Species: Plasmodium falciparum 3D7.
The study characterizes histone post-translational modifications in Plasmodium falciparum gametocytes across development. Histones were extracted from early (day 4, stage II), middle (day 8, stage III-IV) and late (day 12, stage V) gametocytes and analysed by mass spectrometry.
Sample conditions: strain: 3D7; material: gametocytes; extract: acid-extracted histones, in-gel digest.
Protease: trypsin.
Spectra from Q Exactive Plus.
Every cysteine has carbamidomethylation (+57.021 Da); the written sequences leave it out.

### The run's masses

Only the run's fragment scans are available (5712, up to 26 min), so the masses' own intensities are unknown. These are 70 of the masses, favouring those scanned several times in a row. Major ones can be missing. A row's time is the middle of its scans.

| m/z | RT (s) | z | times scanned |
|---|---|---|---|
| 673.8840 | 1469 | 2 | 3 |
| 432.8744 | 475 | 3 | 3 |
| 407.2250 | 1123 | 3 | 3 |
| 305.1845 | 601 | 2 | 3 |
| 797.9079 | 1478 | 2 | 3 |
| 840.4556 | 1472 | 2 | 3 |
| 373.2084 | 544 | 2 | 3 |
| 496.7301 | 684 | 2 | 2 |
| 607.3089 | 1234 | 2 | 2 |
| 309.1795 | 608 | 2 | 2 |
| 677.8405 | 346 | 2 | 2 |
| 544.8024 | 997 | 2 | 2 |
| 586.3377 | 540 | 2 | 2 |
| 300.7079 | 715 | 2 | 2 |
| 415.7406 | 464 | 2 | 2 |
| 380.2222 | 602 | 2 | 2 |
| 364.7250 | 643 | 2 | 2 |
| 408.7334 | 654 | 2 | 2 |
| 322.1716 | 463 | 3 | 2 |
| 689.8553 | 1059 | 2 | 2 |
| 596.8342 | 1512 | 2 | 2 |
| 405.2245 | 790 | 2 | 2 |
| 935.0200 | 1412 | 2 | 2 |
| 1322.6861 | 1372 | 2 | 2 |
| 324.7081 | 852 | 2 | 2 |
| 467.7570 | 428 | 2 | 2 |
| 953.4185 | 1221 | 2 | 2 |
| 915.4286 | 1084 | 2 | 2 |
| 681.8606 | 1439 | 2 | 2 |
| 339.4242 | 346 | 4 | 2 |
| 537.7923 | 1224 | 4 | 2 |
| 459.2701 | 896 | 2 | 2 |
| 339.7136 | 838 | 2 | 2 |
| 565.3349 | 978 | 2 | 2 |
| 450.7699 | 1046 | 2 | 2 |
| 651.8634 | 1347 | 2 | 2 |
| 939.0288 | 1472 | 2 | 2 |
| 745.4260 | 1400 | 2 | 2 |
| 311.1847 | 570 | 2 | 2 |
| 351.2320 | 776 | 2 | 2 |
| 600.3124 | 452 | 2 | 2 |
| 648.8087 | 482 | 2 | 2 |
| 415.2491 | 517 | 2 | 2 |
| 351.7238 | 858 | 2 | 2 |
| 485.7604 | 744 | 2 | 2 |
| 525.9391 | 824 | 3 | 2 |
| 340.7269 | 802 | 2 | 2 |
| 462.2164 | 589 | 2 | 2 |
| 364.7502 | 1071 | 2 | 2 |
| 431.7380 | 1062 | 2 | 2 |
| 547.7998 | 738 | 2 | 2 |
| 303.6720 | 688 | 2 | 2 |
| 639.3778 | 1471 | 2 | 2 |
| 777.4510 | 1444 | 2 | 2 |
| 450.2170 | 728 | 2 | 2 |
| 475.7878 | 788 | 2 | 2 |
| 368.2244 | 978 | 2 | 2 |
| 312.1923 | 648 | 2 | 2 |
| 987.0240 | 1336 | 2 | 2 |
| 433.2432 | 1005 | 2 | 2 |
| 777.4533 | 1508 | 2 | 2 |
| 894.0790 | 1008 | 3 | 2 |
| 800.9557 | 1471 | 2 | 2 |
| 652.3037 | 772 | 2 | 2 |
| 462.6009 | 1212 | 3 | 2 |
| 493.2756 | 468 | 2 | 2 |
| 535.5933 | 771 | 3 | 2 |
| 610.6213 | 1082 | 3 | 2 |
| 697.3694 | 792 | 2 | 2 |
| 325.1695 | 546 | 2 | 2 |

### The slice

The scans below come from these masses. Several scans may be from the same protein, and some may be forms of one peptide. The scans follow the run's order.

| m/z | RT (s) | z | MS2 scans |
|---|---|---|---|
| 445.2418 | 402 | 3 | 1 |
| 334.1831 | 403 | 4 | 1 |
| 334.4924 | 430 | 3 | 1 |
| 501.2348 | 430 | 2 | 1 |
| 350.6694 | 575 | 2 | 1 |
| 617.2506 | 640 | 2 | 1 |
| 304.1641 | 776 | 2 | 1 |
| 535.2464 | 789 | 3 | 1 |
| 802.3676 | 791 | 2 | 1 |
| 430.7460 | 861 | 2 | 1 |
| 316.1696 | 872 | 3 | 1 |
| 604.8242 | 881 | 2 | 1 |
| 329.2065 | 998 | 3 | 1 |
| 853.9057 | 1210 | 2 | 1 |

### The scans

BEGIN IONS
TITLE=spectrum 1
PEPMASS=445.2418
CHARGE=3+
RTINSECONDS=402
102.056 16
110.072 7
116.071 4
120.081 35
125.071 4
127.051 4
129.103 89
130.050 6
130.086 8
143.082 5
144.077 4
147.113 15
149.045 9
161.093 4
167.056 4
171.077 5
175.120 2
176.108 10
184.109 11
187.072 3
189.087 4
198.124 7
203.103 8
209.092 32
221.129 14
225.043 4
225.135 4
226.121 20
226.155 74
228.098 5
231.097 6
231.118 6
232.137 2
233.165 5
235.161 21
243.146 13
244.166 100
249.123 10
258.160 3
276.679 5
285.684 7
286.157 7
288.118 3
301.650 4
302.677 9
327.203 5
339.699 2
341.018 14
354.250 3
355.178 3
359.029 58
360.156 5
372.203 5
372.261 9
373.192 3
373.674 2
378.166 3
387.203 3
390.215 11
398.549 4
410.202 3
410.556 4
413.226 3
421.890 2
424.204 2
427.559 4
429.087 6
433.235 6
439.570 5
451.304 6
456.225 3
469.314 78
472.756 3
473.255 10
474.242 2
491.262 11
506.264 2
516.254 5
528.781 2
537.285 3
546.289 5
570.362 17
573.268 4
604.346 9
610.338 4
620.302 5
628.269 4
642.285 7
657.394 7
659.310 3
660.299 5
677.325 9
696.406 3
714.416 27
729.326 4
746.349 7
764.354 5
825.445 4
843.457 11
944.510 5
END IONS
Suggested sequence: NKFTEGSTPKPK
ID confidence: secure
Alternatives: nothing close
Protein: Ribosomal protein L37 (PF3D7_0706400, C0H4L5)
Marked peaks: Imm-E = 102.056 | Imm-F = 120.081 | y1-H2O = 129.103 | y1-NH3 = 130.086 | y1 = 147.113 | ST-CO internal = 161.093 | ST-H2O internal = 171.077 | EG internal = 187.072 | ST internal = 189.087 | TE-CO internal = 203.103 | FT-CO internal = 221.129 | b2-H2O = 225.135 | b2-NH3 = 226.121 | y2-H2O = 226.155 | TE internal = 231.097 | y4++ = 235.161 | b2 = 243.146 | y2 = 244.166 | FT internal = 249.123 | y5-H2O++ = 276.679 | y5++ = 285.684 | TEG internal = 288.118 | b5-H2O++ = 301.650 | TPK internal = 327.203 | y3-H2O = 354.250 | FTE-H2O internal = 360.156 | b3-H2O = 372.203 | y3 = 372.261 | b3-NH3 = 373.192 | b7-H2O++ = 373.674 | FTE internal = 378.166 | b3 = 390.215 | y8-H2O++ = 413.226 | b8-H2O++ = 424.204 | p-NH3+++ = 439.570 | y4-H2O = 451.304 | y4 = 469.314 | y9++ = 472.756 | b4-H2O = 473.255 | b4 = 491.262 | KFTE internal = 506.264 | y10-H2O++ = 537.285 | y10++ = 546.289 | y5 = 570.362 | y11++ = 610.338 | b5 = 620.302 | y6 = 657.394 | b6-H2O = 659.310 | b6-NH3 = 660.299 | b6 = 677.325 | y7-H2O = 696.406 | y7 = 714.416 | b7-H2O = 746.349 | b7 = 764.354 | y8-H2O = 825.445 | y8 = 843.457 | y9 = 944.510

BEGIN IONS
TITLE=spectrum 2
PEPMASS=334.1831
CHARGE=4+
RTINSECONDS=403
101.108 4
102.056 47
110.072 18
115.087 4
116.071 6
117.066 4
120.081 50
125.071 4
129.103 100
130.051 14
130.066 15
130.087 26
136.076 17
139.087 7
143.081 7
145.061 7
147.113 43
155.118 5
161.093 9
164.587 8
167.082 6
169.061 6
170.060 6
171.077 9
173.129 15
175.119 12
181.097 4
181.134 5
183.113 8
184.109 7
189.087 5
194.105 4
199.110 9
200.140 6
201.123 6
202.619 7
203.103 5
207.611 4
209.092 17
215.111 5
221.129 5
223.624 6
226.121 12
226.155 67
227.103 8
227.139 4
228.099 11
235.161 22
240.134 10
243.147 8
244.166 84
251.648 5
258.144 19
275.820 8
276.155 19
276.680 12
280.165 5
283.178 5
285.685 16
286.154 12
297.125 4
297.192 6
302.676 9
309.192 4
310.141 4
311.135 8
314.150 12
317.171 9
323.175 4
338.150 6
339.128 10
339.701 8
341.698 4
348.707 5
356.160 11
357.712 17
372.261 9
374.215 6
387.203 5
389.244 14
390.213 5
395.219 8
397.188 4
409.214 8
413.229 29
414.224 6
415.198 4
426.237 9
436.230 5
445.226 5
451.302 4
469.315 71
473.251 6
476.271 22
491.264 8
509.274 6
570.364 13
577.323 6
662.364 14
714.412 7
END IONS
The same neutral mass as scan 1, at another charge and at about the same time. Recurring here: scan 1's y1, y2, y3, y4, y4++, y5, y5++ and y7.
Suggested sequence: NKFTEGSTPKPK
ID confidence: secure
Alternatives: nothing close
Protein: Ribosomal protein L37 (PF3D7_0706400, C0H4L5)
Marked peaks: Imm-K = 101.108 | Imm-E = 102.056 | Imm-F = 120.081 | y1-H2O = 129.103 | y1-NH3 = 130.087 | y1 = 147.113 | b2-NH3 = 226.121 | y2-H2O = 226.155 | y2-NH3 = 227.139 | y4++ = 235.161 | b2 = 243.147 | y2 = 244.166 | y5-H2O++ = 276.680 | y5++ = 285.685 | y7-H2O++ = 348.707 | y7++ = 357.712 | y3 = 372.261 | b3 = 390.213 | y8-H2O++ = 413.229 | y4-H2O = 451.302 | y4 = 469.315 | b4-H2O = 473.251 | b4 = 491.264 | y5 = 570.364 | y7 = 714.412

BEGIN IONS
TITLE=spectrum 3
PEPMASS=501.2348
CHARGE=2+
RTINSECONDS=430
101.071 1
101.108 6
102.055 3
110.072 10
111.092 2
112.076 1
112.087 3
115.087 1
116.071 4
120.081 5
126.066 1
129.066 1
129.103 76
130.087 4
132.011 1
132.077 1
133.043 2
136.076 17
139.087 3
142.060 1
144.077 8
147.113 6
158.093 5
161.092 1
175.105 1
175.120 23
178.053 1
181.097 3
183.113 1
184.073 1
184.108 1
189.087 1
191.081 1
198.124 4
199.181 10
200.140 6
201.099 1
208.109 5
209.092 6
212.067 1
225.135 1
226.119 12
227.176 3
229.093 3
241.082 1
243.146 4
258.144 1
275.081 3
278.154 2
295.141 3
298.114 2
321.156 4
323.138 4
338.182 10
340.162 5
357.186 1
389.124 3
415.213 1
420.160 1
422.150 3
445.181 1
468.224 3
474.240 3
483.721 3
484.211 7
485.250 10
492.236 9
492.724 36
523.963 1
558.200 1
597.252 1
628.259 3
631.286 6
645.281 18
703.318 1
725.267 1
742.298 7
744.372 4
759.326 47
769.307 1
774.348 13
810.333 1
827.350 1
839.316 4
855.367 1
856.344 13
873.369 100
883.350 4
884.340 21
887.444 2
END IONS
Suggested sequence: KNNCFYR
ID confidence: secure
Alternatives: nothing close
Protein: 60S ribosomal protein L7, putative (PF3D7_0307200, O97250)
Marked peaks: a1 = 101.108 | Imm-R-NH3 = 112.087 | Imm-F = 120.081 | Imm-C(cam) = 133.043 | Imm-Y = 136.076 | y1-NH3 = 158.093 | y1 = 175.120 | NN-CO internal = 201.099 | b2-H2O = 225.135 | b2-NH3 = 226.119 | NN internal = 229.093 | b2 = 243.146 | NC internal = 275.081 | y2-NH3 = 321.156 | y2 = 338.182 | b3-NH3 = 340.162 | b3 = 357.186 | NNC internal = 389.124 | NCF internal = 422.150 | y3-NH3 = 468.224 | y3 = 485.250 | p-NH3++ = 492.724 | y4-NH3 = 628.259 | y4 = 645.281 | y5-NH3 = 742.298 | y5 = 759.326 | b6-NH3 = 810.333 | b6 = 827.350 | y6-NH3 = 856.344 | y6 = 873.369

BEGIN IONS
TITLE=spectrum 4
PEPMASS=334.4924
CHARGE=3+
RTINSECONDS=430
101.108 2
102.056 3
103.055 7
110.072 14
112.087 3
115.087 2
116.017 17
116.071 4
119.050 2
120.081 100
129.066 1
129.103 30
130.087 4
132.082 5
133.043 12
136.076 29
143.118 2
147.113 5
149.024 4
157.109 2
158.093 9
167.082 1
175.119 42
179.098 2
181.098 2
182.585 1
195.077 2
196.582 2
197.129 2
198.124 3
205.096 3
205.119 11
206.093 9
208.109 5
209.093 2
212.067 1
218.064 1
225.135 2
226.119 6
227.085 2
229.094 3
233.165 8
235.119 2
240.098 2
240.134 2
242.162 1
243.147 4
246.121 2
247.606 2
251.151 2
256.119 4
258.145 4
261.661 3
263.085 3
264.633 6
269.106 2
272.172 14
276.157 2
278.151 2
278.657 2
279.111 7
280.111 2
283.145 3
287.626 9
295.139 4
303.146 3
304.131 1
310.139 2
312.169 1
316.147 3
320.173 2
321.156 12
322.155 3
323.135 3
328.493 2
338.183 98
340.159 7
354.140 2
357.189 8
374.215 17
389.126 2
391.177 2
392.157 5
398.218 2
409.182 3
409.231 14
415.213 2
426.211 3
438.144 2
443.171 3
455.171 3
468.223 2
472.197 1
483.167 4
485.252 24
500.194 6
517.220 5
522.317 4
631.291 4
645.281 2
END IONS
The same neutral mass as scan 3, in a different charge state and at about the same time. Recurring here: that scan's b2, b3, y1, y2, y3 and y4.
Suggested sequence: KNNCFYR
ID confidence: secure
Alternatives: nothing close
Protein: 60S ribosomal protein L7, putative (PF3D7_0307200, O97250)
Marked peaks: a1 = 101.108 | Imm-R-NH3 = 112.087 | Imm-F = 120.081 | Imm-C(cam) = 133.043 | Imm-Y = 136.076 | y1-H2O = 157.109 | y1-NH3 = 158.093 | y1 = 175.119 | b3++ = 179.098 | b2-H2O = 225.135 | b2-NH3 = 226.119 | NN internal = 229.094 | b2 = 243.147 | y2-H2O = 320.173 | y2-NH3 = 321.156 | p-H2O+++ = 328.493 | y2 = 338.183 | b3-NH3 = 340.159 | b3 = 357.189 | NNC internal = 389.126 | y3-NH3 = 468.223 | y3 = 485.252 | b4-NH3 = 500.194 | b4 = 517.220 | y4 = 645.281

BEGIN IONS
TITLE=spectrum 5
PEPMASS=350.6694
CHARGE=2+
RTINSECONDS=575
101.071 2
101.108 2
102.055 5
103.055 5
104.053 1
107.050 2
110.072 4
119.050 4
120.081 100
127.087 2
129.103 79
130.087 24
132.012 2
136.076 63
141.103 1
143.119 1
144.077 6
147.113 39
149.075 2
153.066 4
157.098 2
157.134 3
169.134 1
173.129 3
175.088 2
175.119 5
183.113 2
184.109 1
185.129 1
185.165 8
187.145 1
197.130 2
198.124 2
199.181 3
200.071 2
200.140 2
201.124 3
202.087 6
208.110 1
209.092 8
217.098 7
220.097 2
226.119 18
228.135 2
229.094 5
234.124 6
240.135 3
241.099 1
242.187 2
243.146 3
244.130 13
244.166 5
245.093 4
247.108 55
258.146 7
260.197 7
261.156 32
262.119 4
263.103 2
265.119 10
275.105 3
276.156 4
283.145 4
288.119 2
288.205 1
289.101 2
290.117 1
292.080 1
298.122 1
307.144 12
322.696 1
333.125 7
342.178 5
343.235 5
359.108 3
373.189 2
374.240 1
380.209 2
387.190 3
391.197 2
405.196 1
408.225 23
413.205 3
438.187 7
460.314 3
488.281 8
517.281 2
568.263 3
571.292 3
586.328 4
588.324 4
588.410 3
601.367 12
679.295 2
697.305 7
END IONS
Suggested sequence: no reliable match

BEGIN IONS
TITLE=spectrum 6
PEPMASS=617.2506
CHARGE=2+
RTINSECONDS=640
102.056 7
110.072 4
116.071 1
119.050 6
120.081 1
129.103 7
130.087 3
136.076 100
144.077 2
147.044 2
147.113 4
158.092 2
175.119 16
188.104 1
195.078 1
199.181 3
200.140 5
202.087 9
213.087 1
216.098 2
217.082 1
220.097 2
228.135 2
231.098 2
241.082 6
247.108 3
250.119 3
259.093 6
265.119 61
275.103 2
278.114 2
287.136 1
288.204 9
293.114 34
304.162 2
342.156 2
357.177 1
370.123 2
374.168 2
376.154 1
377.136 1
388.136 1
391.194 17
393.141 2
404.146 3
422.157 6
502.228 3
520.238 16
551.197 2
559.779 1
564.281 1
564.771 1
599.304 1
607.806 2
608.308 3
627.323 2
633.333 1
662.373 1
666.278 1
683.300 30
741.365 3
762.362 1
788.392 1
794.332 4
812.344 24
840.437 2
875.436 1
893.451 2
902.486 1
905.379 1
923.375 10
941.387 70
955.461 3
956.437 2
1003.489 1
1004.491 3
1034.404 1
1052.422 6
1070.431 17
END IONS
Suggested sequence: YEEEYESER
ID confidence: secure
Alternatives: nothing close
Protein: 60S ribosomal protein L7, putative (PF3D7_0307200, O97250)
Marked peaks: Imm-E = 102.056 | Imm-Y = 136.076 | y1-NH3 = 158.092 | y1 = 175.119 | ES internal = 217.082 | EE-CO internal = 231.098 | EE-H2O internal = 241.082 | EE internal = 259.093 | a2 = 265.119 | b2-H2O = 275.103 | y2-NH3 = 287.136 | b2 = 293.114 | y2 = 304.162 | y5++ = 342.156 | EEE-H2O internal = 370.123 | y3-NH3 = 374.168 | EEE internal = 388.136 | y3 = 391.194 | b3-H2O = 404.146 | b3 = 422.157 | y4-H2O = 502.228 | y4 = 520.238 | b4 = 551.197 | y5-NH3 = 666.278 | y5 = 683.300 | y6-H2O = 794.332 | y6 = 812.344 | y7-H2O = 923.375 | y7 = 941.387 | y8-H2O = 1052.422 | y8 = 1070.431

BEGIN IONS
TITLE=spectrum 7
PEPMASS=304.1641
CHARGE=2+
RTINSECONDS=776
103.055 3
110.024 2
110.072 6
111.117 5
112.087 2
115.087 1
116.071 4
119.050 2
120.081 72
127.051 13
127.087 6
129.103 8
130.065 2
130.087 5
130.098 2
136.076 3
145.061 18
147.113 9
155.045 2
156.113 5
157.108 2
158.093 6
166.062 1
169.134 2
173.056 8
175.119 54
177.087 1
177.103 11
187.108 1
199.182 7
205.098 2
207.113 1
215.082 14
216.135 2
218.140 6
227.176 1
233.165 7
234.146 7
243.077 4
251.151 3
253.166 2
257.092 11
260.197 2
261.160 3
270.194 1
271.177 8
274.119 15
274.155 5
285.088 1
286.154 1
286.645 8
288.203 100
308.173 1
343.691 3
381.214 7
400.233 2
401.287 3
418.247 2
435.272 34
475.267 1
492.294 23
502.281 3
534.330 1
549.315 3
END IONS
Suggested sequence: unknown

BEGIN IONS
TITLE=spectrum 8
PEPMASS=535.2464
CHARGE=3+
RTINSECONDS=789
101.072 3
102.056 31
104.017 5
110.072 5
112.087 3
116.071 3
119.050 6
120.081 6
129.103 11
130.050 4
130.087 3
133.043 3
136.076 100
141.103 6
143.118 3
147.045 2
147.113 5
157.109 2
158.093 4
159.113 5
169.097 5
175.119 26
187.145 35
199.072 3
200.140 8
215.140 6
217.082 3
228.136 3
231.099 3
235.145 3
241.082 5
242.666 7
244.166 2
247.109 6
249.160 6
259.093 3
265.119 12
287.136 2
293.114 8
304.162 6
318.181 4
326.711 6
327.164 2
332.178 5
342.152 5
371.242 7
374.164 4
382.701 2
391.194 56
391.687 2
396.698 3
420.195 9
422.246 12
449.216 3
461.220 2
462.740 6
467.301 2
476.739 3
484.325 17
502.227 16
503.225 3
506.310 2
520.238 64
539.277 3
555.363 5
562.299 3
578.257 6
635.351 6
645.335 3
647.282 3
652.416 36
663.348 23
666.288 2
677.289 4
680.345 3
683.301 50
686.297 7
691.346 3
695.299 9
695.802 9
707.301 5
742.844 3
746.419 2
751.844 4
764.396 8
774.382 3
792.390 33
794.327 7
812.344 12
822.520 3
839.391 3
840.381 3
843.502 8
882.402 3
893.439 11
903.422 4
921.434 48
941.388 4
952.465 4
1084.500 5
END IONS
Against scan 6, the neutral mass is about 370.23 Da heavier. Shared peaks include that scan's y1, y2, y3, y4, y5, y5++, y6 and y7. Moved by the same mass: scan 6's b2 to 663.348 (b5 here), b3 to 792.390 (b6 here), b4 to 921.434 (b7 here).
Suggested sequence: TLRYEEEYESER
ID confidence: secure
Alternatives: nothing close
Protein: 60S ribosomal protein L7, putative (PF3D7_0307200, O97250)
Marked peaks: Imm-E = 102.056 | Imm-R-NH3 = 112.087 | Imm-Y = 136.076 | y1-H2O = 157.109 | y1-NH3 = 158.093 | y1 = 175.119 | a2 = 187.145 | ES-H2O internal = 199.072 | b2 = 215.140 | ES internal = 217.082 | EE-CO internal = 231.099 | EE-H2O internal = 241.082 | EE internal = 259.093 | YE-CO internal = 265.119 | y2-NH3 = 287.136 | YE internal = 293.114 | y2 = 304.162 | b5++ = 332.178 | y5++ = 342.152 | b3 = 371.242 | y3-NH3 = 374.164 | y3 = 391.194 | b6++ = 396.698 | RYE internal = 449.216 | b7++ = 461.220 | y4-H2O = 502.227 | y4 = 520.238 | LRYE internal = 562.299 | RYEE internal = 578.257 | a5 = 635.351 | b5-H2O = 645.335 | b5 = 663.348 | y5 = 683.301 | y10-H2O++ = 686.297 | y10++ = 695.299 | y10++ M+1 = 695.802 | y11-H2O++ = 742.844 | y11++ = 751.844 | a6 = 764.396 | b6-H2O = 774.382 | b6 = 792.390 | y6-H2O = 794.327 | y6 = 812.344 | a7 = 893.439 | b7-H2O = 903.422 | b7 = 921.434 | y7 = 941.388 | b8 = 1084.500

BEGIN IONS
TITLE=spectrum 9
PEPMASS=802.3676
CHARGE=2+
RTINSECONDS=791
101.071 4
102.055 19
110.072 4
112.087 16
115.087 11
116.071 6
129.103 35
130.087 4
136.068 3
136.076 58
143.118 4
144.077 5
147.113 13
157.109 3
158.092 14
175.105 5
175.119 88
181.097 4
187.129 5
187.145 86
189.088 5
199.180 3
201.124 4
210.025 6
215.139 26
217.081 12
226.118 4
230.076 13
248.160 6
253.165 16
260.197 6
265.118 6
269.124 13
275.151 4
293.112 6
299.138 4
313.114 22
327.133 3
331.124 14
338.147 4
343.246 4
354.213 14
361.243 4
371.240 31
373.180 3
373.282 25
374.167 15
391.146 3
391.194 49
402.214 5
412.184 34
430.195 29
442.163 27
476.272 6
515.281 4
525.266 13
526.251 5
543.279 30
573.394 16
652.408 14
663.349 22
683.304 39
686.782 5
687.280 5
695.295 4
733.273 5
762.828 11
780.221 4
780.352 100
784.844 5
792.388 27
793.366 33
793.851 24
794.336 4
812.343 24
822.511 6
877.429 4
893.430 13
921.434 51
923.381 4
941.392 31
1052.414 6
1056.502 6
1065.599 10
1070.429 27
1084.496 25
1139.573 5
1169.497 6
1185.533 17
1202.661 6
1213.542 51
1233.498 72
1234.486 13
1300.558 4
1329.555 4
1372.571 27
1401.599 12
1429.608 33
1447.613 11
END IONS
The same neutral mass as scan 8, at another charge and at about the same time. Shared peaks include that scan's b7, b8, y1, y3, y5, y6, y7 and y10++.
Suggested sequence: TLRYEEEYESER
ID confidence: secure
Alternatives: nothing close
Protein: 60S ribosomal protein L7, putative (PF3D7_0307200, O97250)
Marked peaks: Imm-E = 102.055 | Imm-R-NH3 = 112.087 | Imm-Y = 136.076 | y1-H2O = 157.109 | y1-NH3 = 158.092 | y1 = 175.119 | a2 = 187.145 | ES-CO internal = 189.088 | b2 = 215.139 | ES internal = 217.081 | YE-CO internal = 265.118 | YE internal = 293.112 | a3 = 343.246 | b3-NH3 = 354.213 | b3 = 371.240 | y3-H2O = 373.180 | y3-NH3 = 374.167 | y3 = 391.194 | b5 = 663.349 | y5 = 683.304 | y10-NH3++ = 686.782 | y10-NH3++ M+1 = 687.280 | y10++ = 695.295 | b6 = 792.388 | p-H2O++ = 793.366 | p-NH3++ = 793.851 | y6-H2O = 794.336 | y6 = 812.343 | b7 = 921.434 | y7-H2O = 923.381 | y7 = 941.392 | y8-H2O = 1052.414 | a8 = 1056.502 | y8 = 1070.429 | b8 = 1084.496 | b9 = 1213.542 | y9 = 1233.498 | b10 = 1300.558 | y10-NH3 = 1372.571 | b11 = 1429.608

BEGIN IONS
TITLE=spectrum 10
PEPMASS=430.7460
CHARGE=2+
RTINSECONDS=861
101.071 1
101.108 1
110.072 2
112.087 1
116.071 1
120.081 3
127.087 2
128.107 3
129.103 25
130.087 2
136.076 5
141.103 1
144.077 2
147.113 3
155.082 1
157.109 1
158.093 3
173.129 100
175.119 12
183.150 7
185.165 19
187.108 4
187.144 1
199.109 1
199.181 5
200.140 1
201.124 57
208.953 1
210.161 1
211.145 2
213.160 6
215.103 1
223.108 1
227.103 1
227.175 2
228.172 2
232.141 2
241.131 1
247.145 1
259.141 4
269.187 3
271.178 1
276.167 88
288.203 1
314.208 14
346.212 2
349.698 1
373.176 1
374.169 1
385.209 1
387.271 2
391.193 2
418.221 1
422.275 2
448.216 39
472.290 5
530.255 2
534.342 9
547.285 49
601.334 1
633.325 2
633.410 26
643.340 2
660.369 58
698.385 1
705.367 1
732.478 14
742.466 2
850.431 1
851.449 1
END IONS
Suggested sequence: SLLVGDTR
ID confidence: secure
Alternatives: nothing close
Protein: 40S ribosomal protein S16, putative (PF3D7_0813900, Q8IAX5)
Marked peaks: Imm-R-NH3 = 112.087 | y1-H2O = 157.109 | y1-NH3 = 158.093 | a2 = 173.129 | y1 = 175.119 | LV-CO internal = 185.165 | LL-CO internal = 199.181 | b2 = 201.124 | LV internal = 213.160 | LL internal = 227.175 | y2-NH3 = 259.141 | y2 = 276.167 | b3 = 314.208 | y3-NH3 = 374.169 | LVGD internal = 385.209 | y3 = 391.193 | y4 = 448.216 | y5-NH3 = 530.255 | y5 = 547.285 | y6-NH3 = 643.340 | y6 = 660.369

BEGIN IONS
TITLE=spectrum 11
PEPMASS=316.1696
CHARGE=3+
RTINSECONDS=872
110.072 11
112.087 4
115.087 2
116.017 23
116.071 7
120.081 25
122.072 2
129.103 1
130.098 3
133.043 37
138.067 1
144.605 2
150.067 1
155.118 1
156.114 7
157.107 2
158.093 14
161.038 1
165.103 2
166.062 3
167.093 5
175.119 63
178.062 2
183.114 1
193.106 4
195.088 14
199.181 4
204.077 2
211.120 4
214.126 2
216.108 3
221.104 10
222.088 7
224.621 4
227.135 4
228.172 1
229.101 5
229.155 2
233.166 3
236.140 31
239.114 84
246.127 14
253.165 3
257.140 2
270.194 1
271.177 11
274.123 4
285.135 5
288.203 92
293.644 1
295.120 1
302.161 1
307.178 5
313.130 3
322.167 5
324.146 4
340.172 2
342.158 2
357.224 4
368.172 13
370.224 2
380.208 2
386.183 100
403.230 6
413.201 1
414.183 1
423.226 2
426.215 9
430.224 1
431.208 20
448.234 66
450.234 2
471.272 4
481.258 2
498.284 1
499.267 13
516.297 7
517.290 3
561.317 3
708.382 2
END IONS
Suggested sequence: THFLCLR
ID confidence: secure
Alternatives: nothing close
Protein: Ribosomal protein L37 (PF3D7_0706400, C0H4L5)
Marked peaks: Imm-H = 110.072 | Imm-R-NH3 = 112.087 | Imm-F = 120.081 | Imm-C(cam) = 133.043 | y2++ = 144.605 | y1-H2O = 157.107 | y1-NH3 = 158.093 | y1 = 175.119 | a2 = 211.120 | y3-NH3++ = 216.108 | b2-H2O = 221.104 | y3++ = 224.621 | b2 = 239.114 | LC-CO internal = 246.127 | HF-CO internal = 257.140 | y2-H2O = 270.194 | y2-NH3 = 271.177 | LC internal = 274.123 | HF internal = 285.135 | y2 = 288.203 | b3-H2O = 368.172 | b3 = 386.183 | y6++ = 423.226 | y3-H2O = 430.224 | y3-NH3 = 431.208 | y3 = 448.234 | a4 = 471.272 | b4-H2O = 481.258 | b4 = 499.267 | y4 = 561.317 | y5 = 708.382

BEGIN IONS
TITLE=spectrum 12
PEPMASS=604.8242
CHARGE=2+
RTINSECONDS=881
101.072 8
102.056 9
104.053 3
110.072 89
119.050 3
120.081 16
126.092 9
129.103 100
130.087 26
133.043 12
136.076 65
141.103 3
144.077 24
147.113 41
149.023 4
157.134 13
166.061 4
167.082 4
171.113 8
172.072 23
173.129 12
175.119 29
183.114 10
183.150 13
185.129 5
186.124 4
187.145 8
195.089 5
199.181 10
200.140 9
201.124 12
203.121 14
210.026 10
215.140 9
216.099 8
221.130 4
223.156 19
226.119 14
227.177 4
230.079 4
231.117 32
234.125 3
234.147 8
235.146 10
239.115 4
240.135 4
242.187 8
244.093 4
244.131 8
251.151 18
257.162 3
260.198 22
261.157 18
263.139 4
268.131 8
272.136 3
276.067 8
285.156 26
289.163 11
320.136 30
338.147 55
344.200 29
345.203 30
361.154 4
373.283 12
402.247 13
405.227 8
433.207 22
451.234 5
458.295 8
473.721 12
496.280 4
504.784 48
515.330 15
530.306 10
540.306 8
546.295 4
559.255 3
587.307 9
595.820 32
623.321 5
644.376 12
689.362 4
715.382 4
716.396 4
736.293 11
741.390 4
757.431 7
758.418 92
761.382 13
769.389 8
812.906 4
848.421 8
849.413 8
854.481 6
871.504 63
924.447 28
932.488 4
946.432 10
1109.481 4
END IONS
Suggested sequence: EAHINELINR
ID confidence: secure
Alternatives: nothing close
Protein: 60S ribosomal protein L7, putative (PF3D7_0307200, O97250)
Marked peaks: a1 = 102.056 | Imm-H = 110.072 | y1 = 175.119 | y2-NH3 = 272.136 | y2 = 289.163 | b3-H2O = 320.136 | b3 = 338.147 | y3 = 402.247 | b4 = 451.234 | y8++ = 504.784 | y4 = 515.330 | y9++ = 540.306 | p-H2O++ = 595.820 | y5 = 644.376 | y6-NH3 = 741.390 | y6 = 758.418 | y7-NH3 = 854.481 | y7 = 871.504

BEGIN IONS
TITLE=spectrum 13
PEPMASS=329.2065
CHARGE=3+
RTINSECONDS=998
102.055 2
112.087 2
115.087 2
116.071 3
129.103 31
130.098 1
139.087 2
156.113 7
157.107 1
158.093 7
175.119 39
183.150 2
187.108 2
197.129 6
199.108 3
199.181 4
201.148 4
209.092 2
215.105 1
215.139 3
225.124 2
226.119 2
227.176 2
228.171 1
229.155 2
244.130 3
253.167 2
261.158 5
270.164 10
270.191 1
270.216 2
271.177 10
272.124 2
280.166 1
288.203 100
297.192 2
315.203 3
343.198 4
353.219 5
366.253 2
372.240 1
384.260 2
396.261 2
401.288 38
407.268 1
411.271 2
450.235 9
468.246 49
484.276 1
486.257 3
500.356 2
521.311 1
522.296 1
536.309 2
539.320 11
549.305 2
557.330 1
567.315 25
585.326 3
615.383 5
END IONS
Suggested sequence: ELKDVLLR
ID confidence: secure
Alternatives: nothing close
Protein: 40S ribosomal protein S16, putative (PF3D7_0813900, Q8IAX5)
Marked peaks: a1 = 102.055 | Imm-R-NH3 = 112.087 | y1-H2O = 157.107 | y1-NH3 = 158.093 | y1 = 175.119 | DV-CO internal = 187.108 | LL-CO internal = 199.181 | y3++ = 201.148 | DV internal = 215.105 | a2 = 215.139 | b2-H2O = 225.124 | LL internal = 227.176 | KD internal = 244.130 | y2-H2O = 270.191 | y2-NH3 = 271.177 | y2 = 288.203 | KDV internal = 343.198 | b3-H2O = 353.219 | y6++ = 372.240 | y3-NH3 = 384.260 | y3 = 401.288 | b4-H2O = 468.246 | b4 = 486.257 | y4 = 500.356 | a5 = 557.330 | b5-H2O = 567.315 | b5 = 585.326 | y5 = 615.383

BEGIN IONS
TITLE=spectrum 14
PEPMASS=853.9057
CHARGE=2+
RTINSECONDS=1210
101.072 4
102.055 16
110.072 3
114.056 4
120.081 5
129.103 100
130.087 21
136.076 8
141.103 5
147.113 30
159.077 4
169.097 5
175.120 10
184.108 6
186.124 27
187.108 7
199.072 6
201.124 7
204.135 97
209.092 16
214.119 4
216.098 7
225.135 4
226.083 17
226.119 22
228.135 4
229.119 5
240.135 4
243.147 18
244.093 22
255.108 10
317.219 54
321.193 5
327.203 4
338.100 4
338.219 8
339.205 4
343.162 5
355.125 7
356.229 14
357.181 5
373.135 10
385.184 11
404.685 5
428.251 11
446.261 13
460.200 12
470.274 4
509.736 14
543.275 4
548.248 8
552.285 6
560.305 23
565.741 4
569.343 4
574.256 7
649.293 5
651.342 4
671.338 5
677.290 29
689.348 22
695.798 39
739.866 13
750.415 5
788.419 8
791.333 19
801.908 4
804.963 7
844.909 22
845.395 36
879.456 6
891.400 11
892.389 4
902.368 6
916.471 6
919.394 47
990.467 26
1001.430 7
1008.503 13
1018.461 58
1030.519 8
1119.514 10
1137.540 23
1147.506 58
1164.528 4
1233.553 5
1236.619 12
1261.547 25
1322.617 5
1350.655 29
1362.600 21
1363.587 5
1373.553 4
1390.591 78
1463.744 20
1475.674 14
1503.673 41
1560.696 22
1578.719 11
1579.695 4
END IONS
Suggested sequence: [Acetyl]-ADRYENQVENELGK
ID confidence: secure
Alternatives: nothing close
Protein: 60S ribosomal protein L7, putative (PF3D7_0307200, O97250)
Marked peaks: Imm-Q = 101.072 | Imm-E = 102.055 | b1 = 114.056 | y1-H2O = 129.103 | y1-NH3 = 130.087 | Imm-Y = 136.076 | y1 = 147.113 | y2-H2O = 186.124 | y2-NH3 = 187.108 | VE-CO internal = 201.124 | y2 = 204.135 | EN-CO internal = 216.098 | EN-H2O internal = 226.083 | QV internal = 228.135 | VE internal = 229.119 | EN internal = 244.093 | y3 = 317.219 | VEN internal = 343.162 | ENE-H2O internal = 355.125 | ENE internal = 373.135 | b3 = 385.184 | y4-H2O = 428.251 | y4 = 446.261 | b7++ = 460.200 | b8++ = 509.736 | y5-NH3 = 543.275 | b4 = 548.248 | y5 = 560.305 | b9-NH3++ = 565.741 | b9++ = 574.256 | a5 = 649.293 | y6-H2O = 671.338 | b5 = 677.290 | y6 = 689.348 | b11++ = 695.798 | y12++ = 739.866 | y7 = 788.419 | b6 = 791.333 | p-NH3++ = 845.395 | a7 = 891.400 | b7-NH3 = 902.368 | y8 = 916.471 | b7 = 919.394 | a8 = 990.467 | b8-NH3 = 1001.430 | b8 = 1018.461 | y9 = 1030.519 | a9 = 1119.514 | b9 = 1147.506 | a10 = 1233.553 | b10 = 1261.547 | y11 = 1322.617 | a11 = 1362.600 | b11-NH3 = 1373.553 | b11 = 1390.591 | a12 = 1475.674 | b12 = 1503.673 | b13 = 1560.696
Looks chimeric with: NKLNVEEEVVTFER (2+), giving y1 = 175.120 | b2 = 243.147 | b3 = 356.229 | b4 = 470.274 | b5 = 569.343 | y6 = 750.415 | y7 = 879.456 | y8 = 1008.503 | y9 = 1137.540 | y10 = 1236.619 | y11 = 1350.655 | y12 = 1463.744

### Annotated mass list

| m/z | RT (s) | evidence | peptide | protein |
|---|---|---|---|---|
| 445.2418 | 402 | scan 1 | NKFTEGSTPKPK | Ribosomal protein L37 (C0H4L5) |
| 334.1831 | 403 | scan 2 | NKFTEGSTPKPK | Ribosomal protein L37 (C0H4L5) |
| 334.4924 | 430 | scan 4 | KNNCFYR | 60S ribosomal protein L7, putative (O97250) |
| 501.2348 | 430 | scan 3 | KNNCFYR | 60S ribosomal protein L7, putative (O97250) |
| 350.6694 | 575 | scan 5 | unknown | - |
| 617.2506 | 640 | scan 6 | YEEEYESER | 60S ribosomal protein L7, putative (O97250) |
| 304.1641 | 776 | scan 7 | unknown | - |
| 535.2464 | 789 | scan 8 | TLRYEEEYESER | 60S ribosomal protein L7, putative (O97250) |
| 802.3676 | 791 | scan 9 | TLRYEEEYESER | 60S ribosomal protein L7, putative (O97250) |
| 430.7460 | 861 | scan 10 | SLLVGDTR | 40S ribosomal protein S16, putative (Q8IAX5) |
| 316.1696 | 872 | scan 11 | THFLCLR | Ribosomal protein L37 (C0H4L5) |
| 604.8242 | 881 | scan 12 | EAHINELINR | 60S ribosomal protein L7, putative (O97250) |
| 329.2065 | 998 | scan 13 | ELKDVLLR | 40S ribosomal protein S16, putative (Q8IAX5) |
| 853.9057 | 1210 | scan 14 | [Acetyl]-ADRYENQVENELGK | 60S ribosomal protein L7, putative (O97250) |

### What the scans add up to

- Scans 1, 2 and 11: 2 peptides of Ribosomal protein L37 (PF3D7_0706400, C0H4L5). These scans cover residues 18-24 and 79-90 of its 92 residues.
- Scans 3, 4, 6, 8, 9, 12 and 14: 5 peptides of 60S ribosomal protein L7, putative (PF3D7_0307200, O97250). These scans cover residues 2-15, 57-68, 80-86 and 246-255 of its 257 residues.
- Scans 10 and 13: 2 peptides of 40S ribosomal protein S16, putative (PF3D7_0813900, Q8IAX5). These scans cover residues 105-112 and 116-123 of its 144 residues.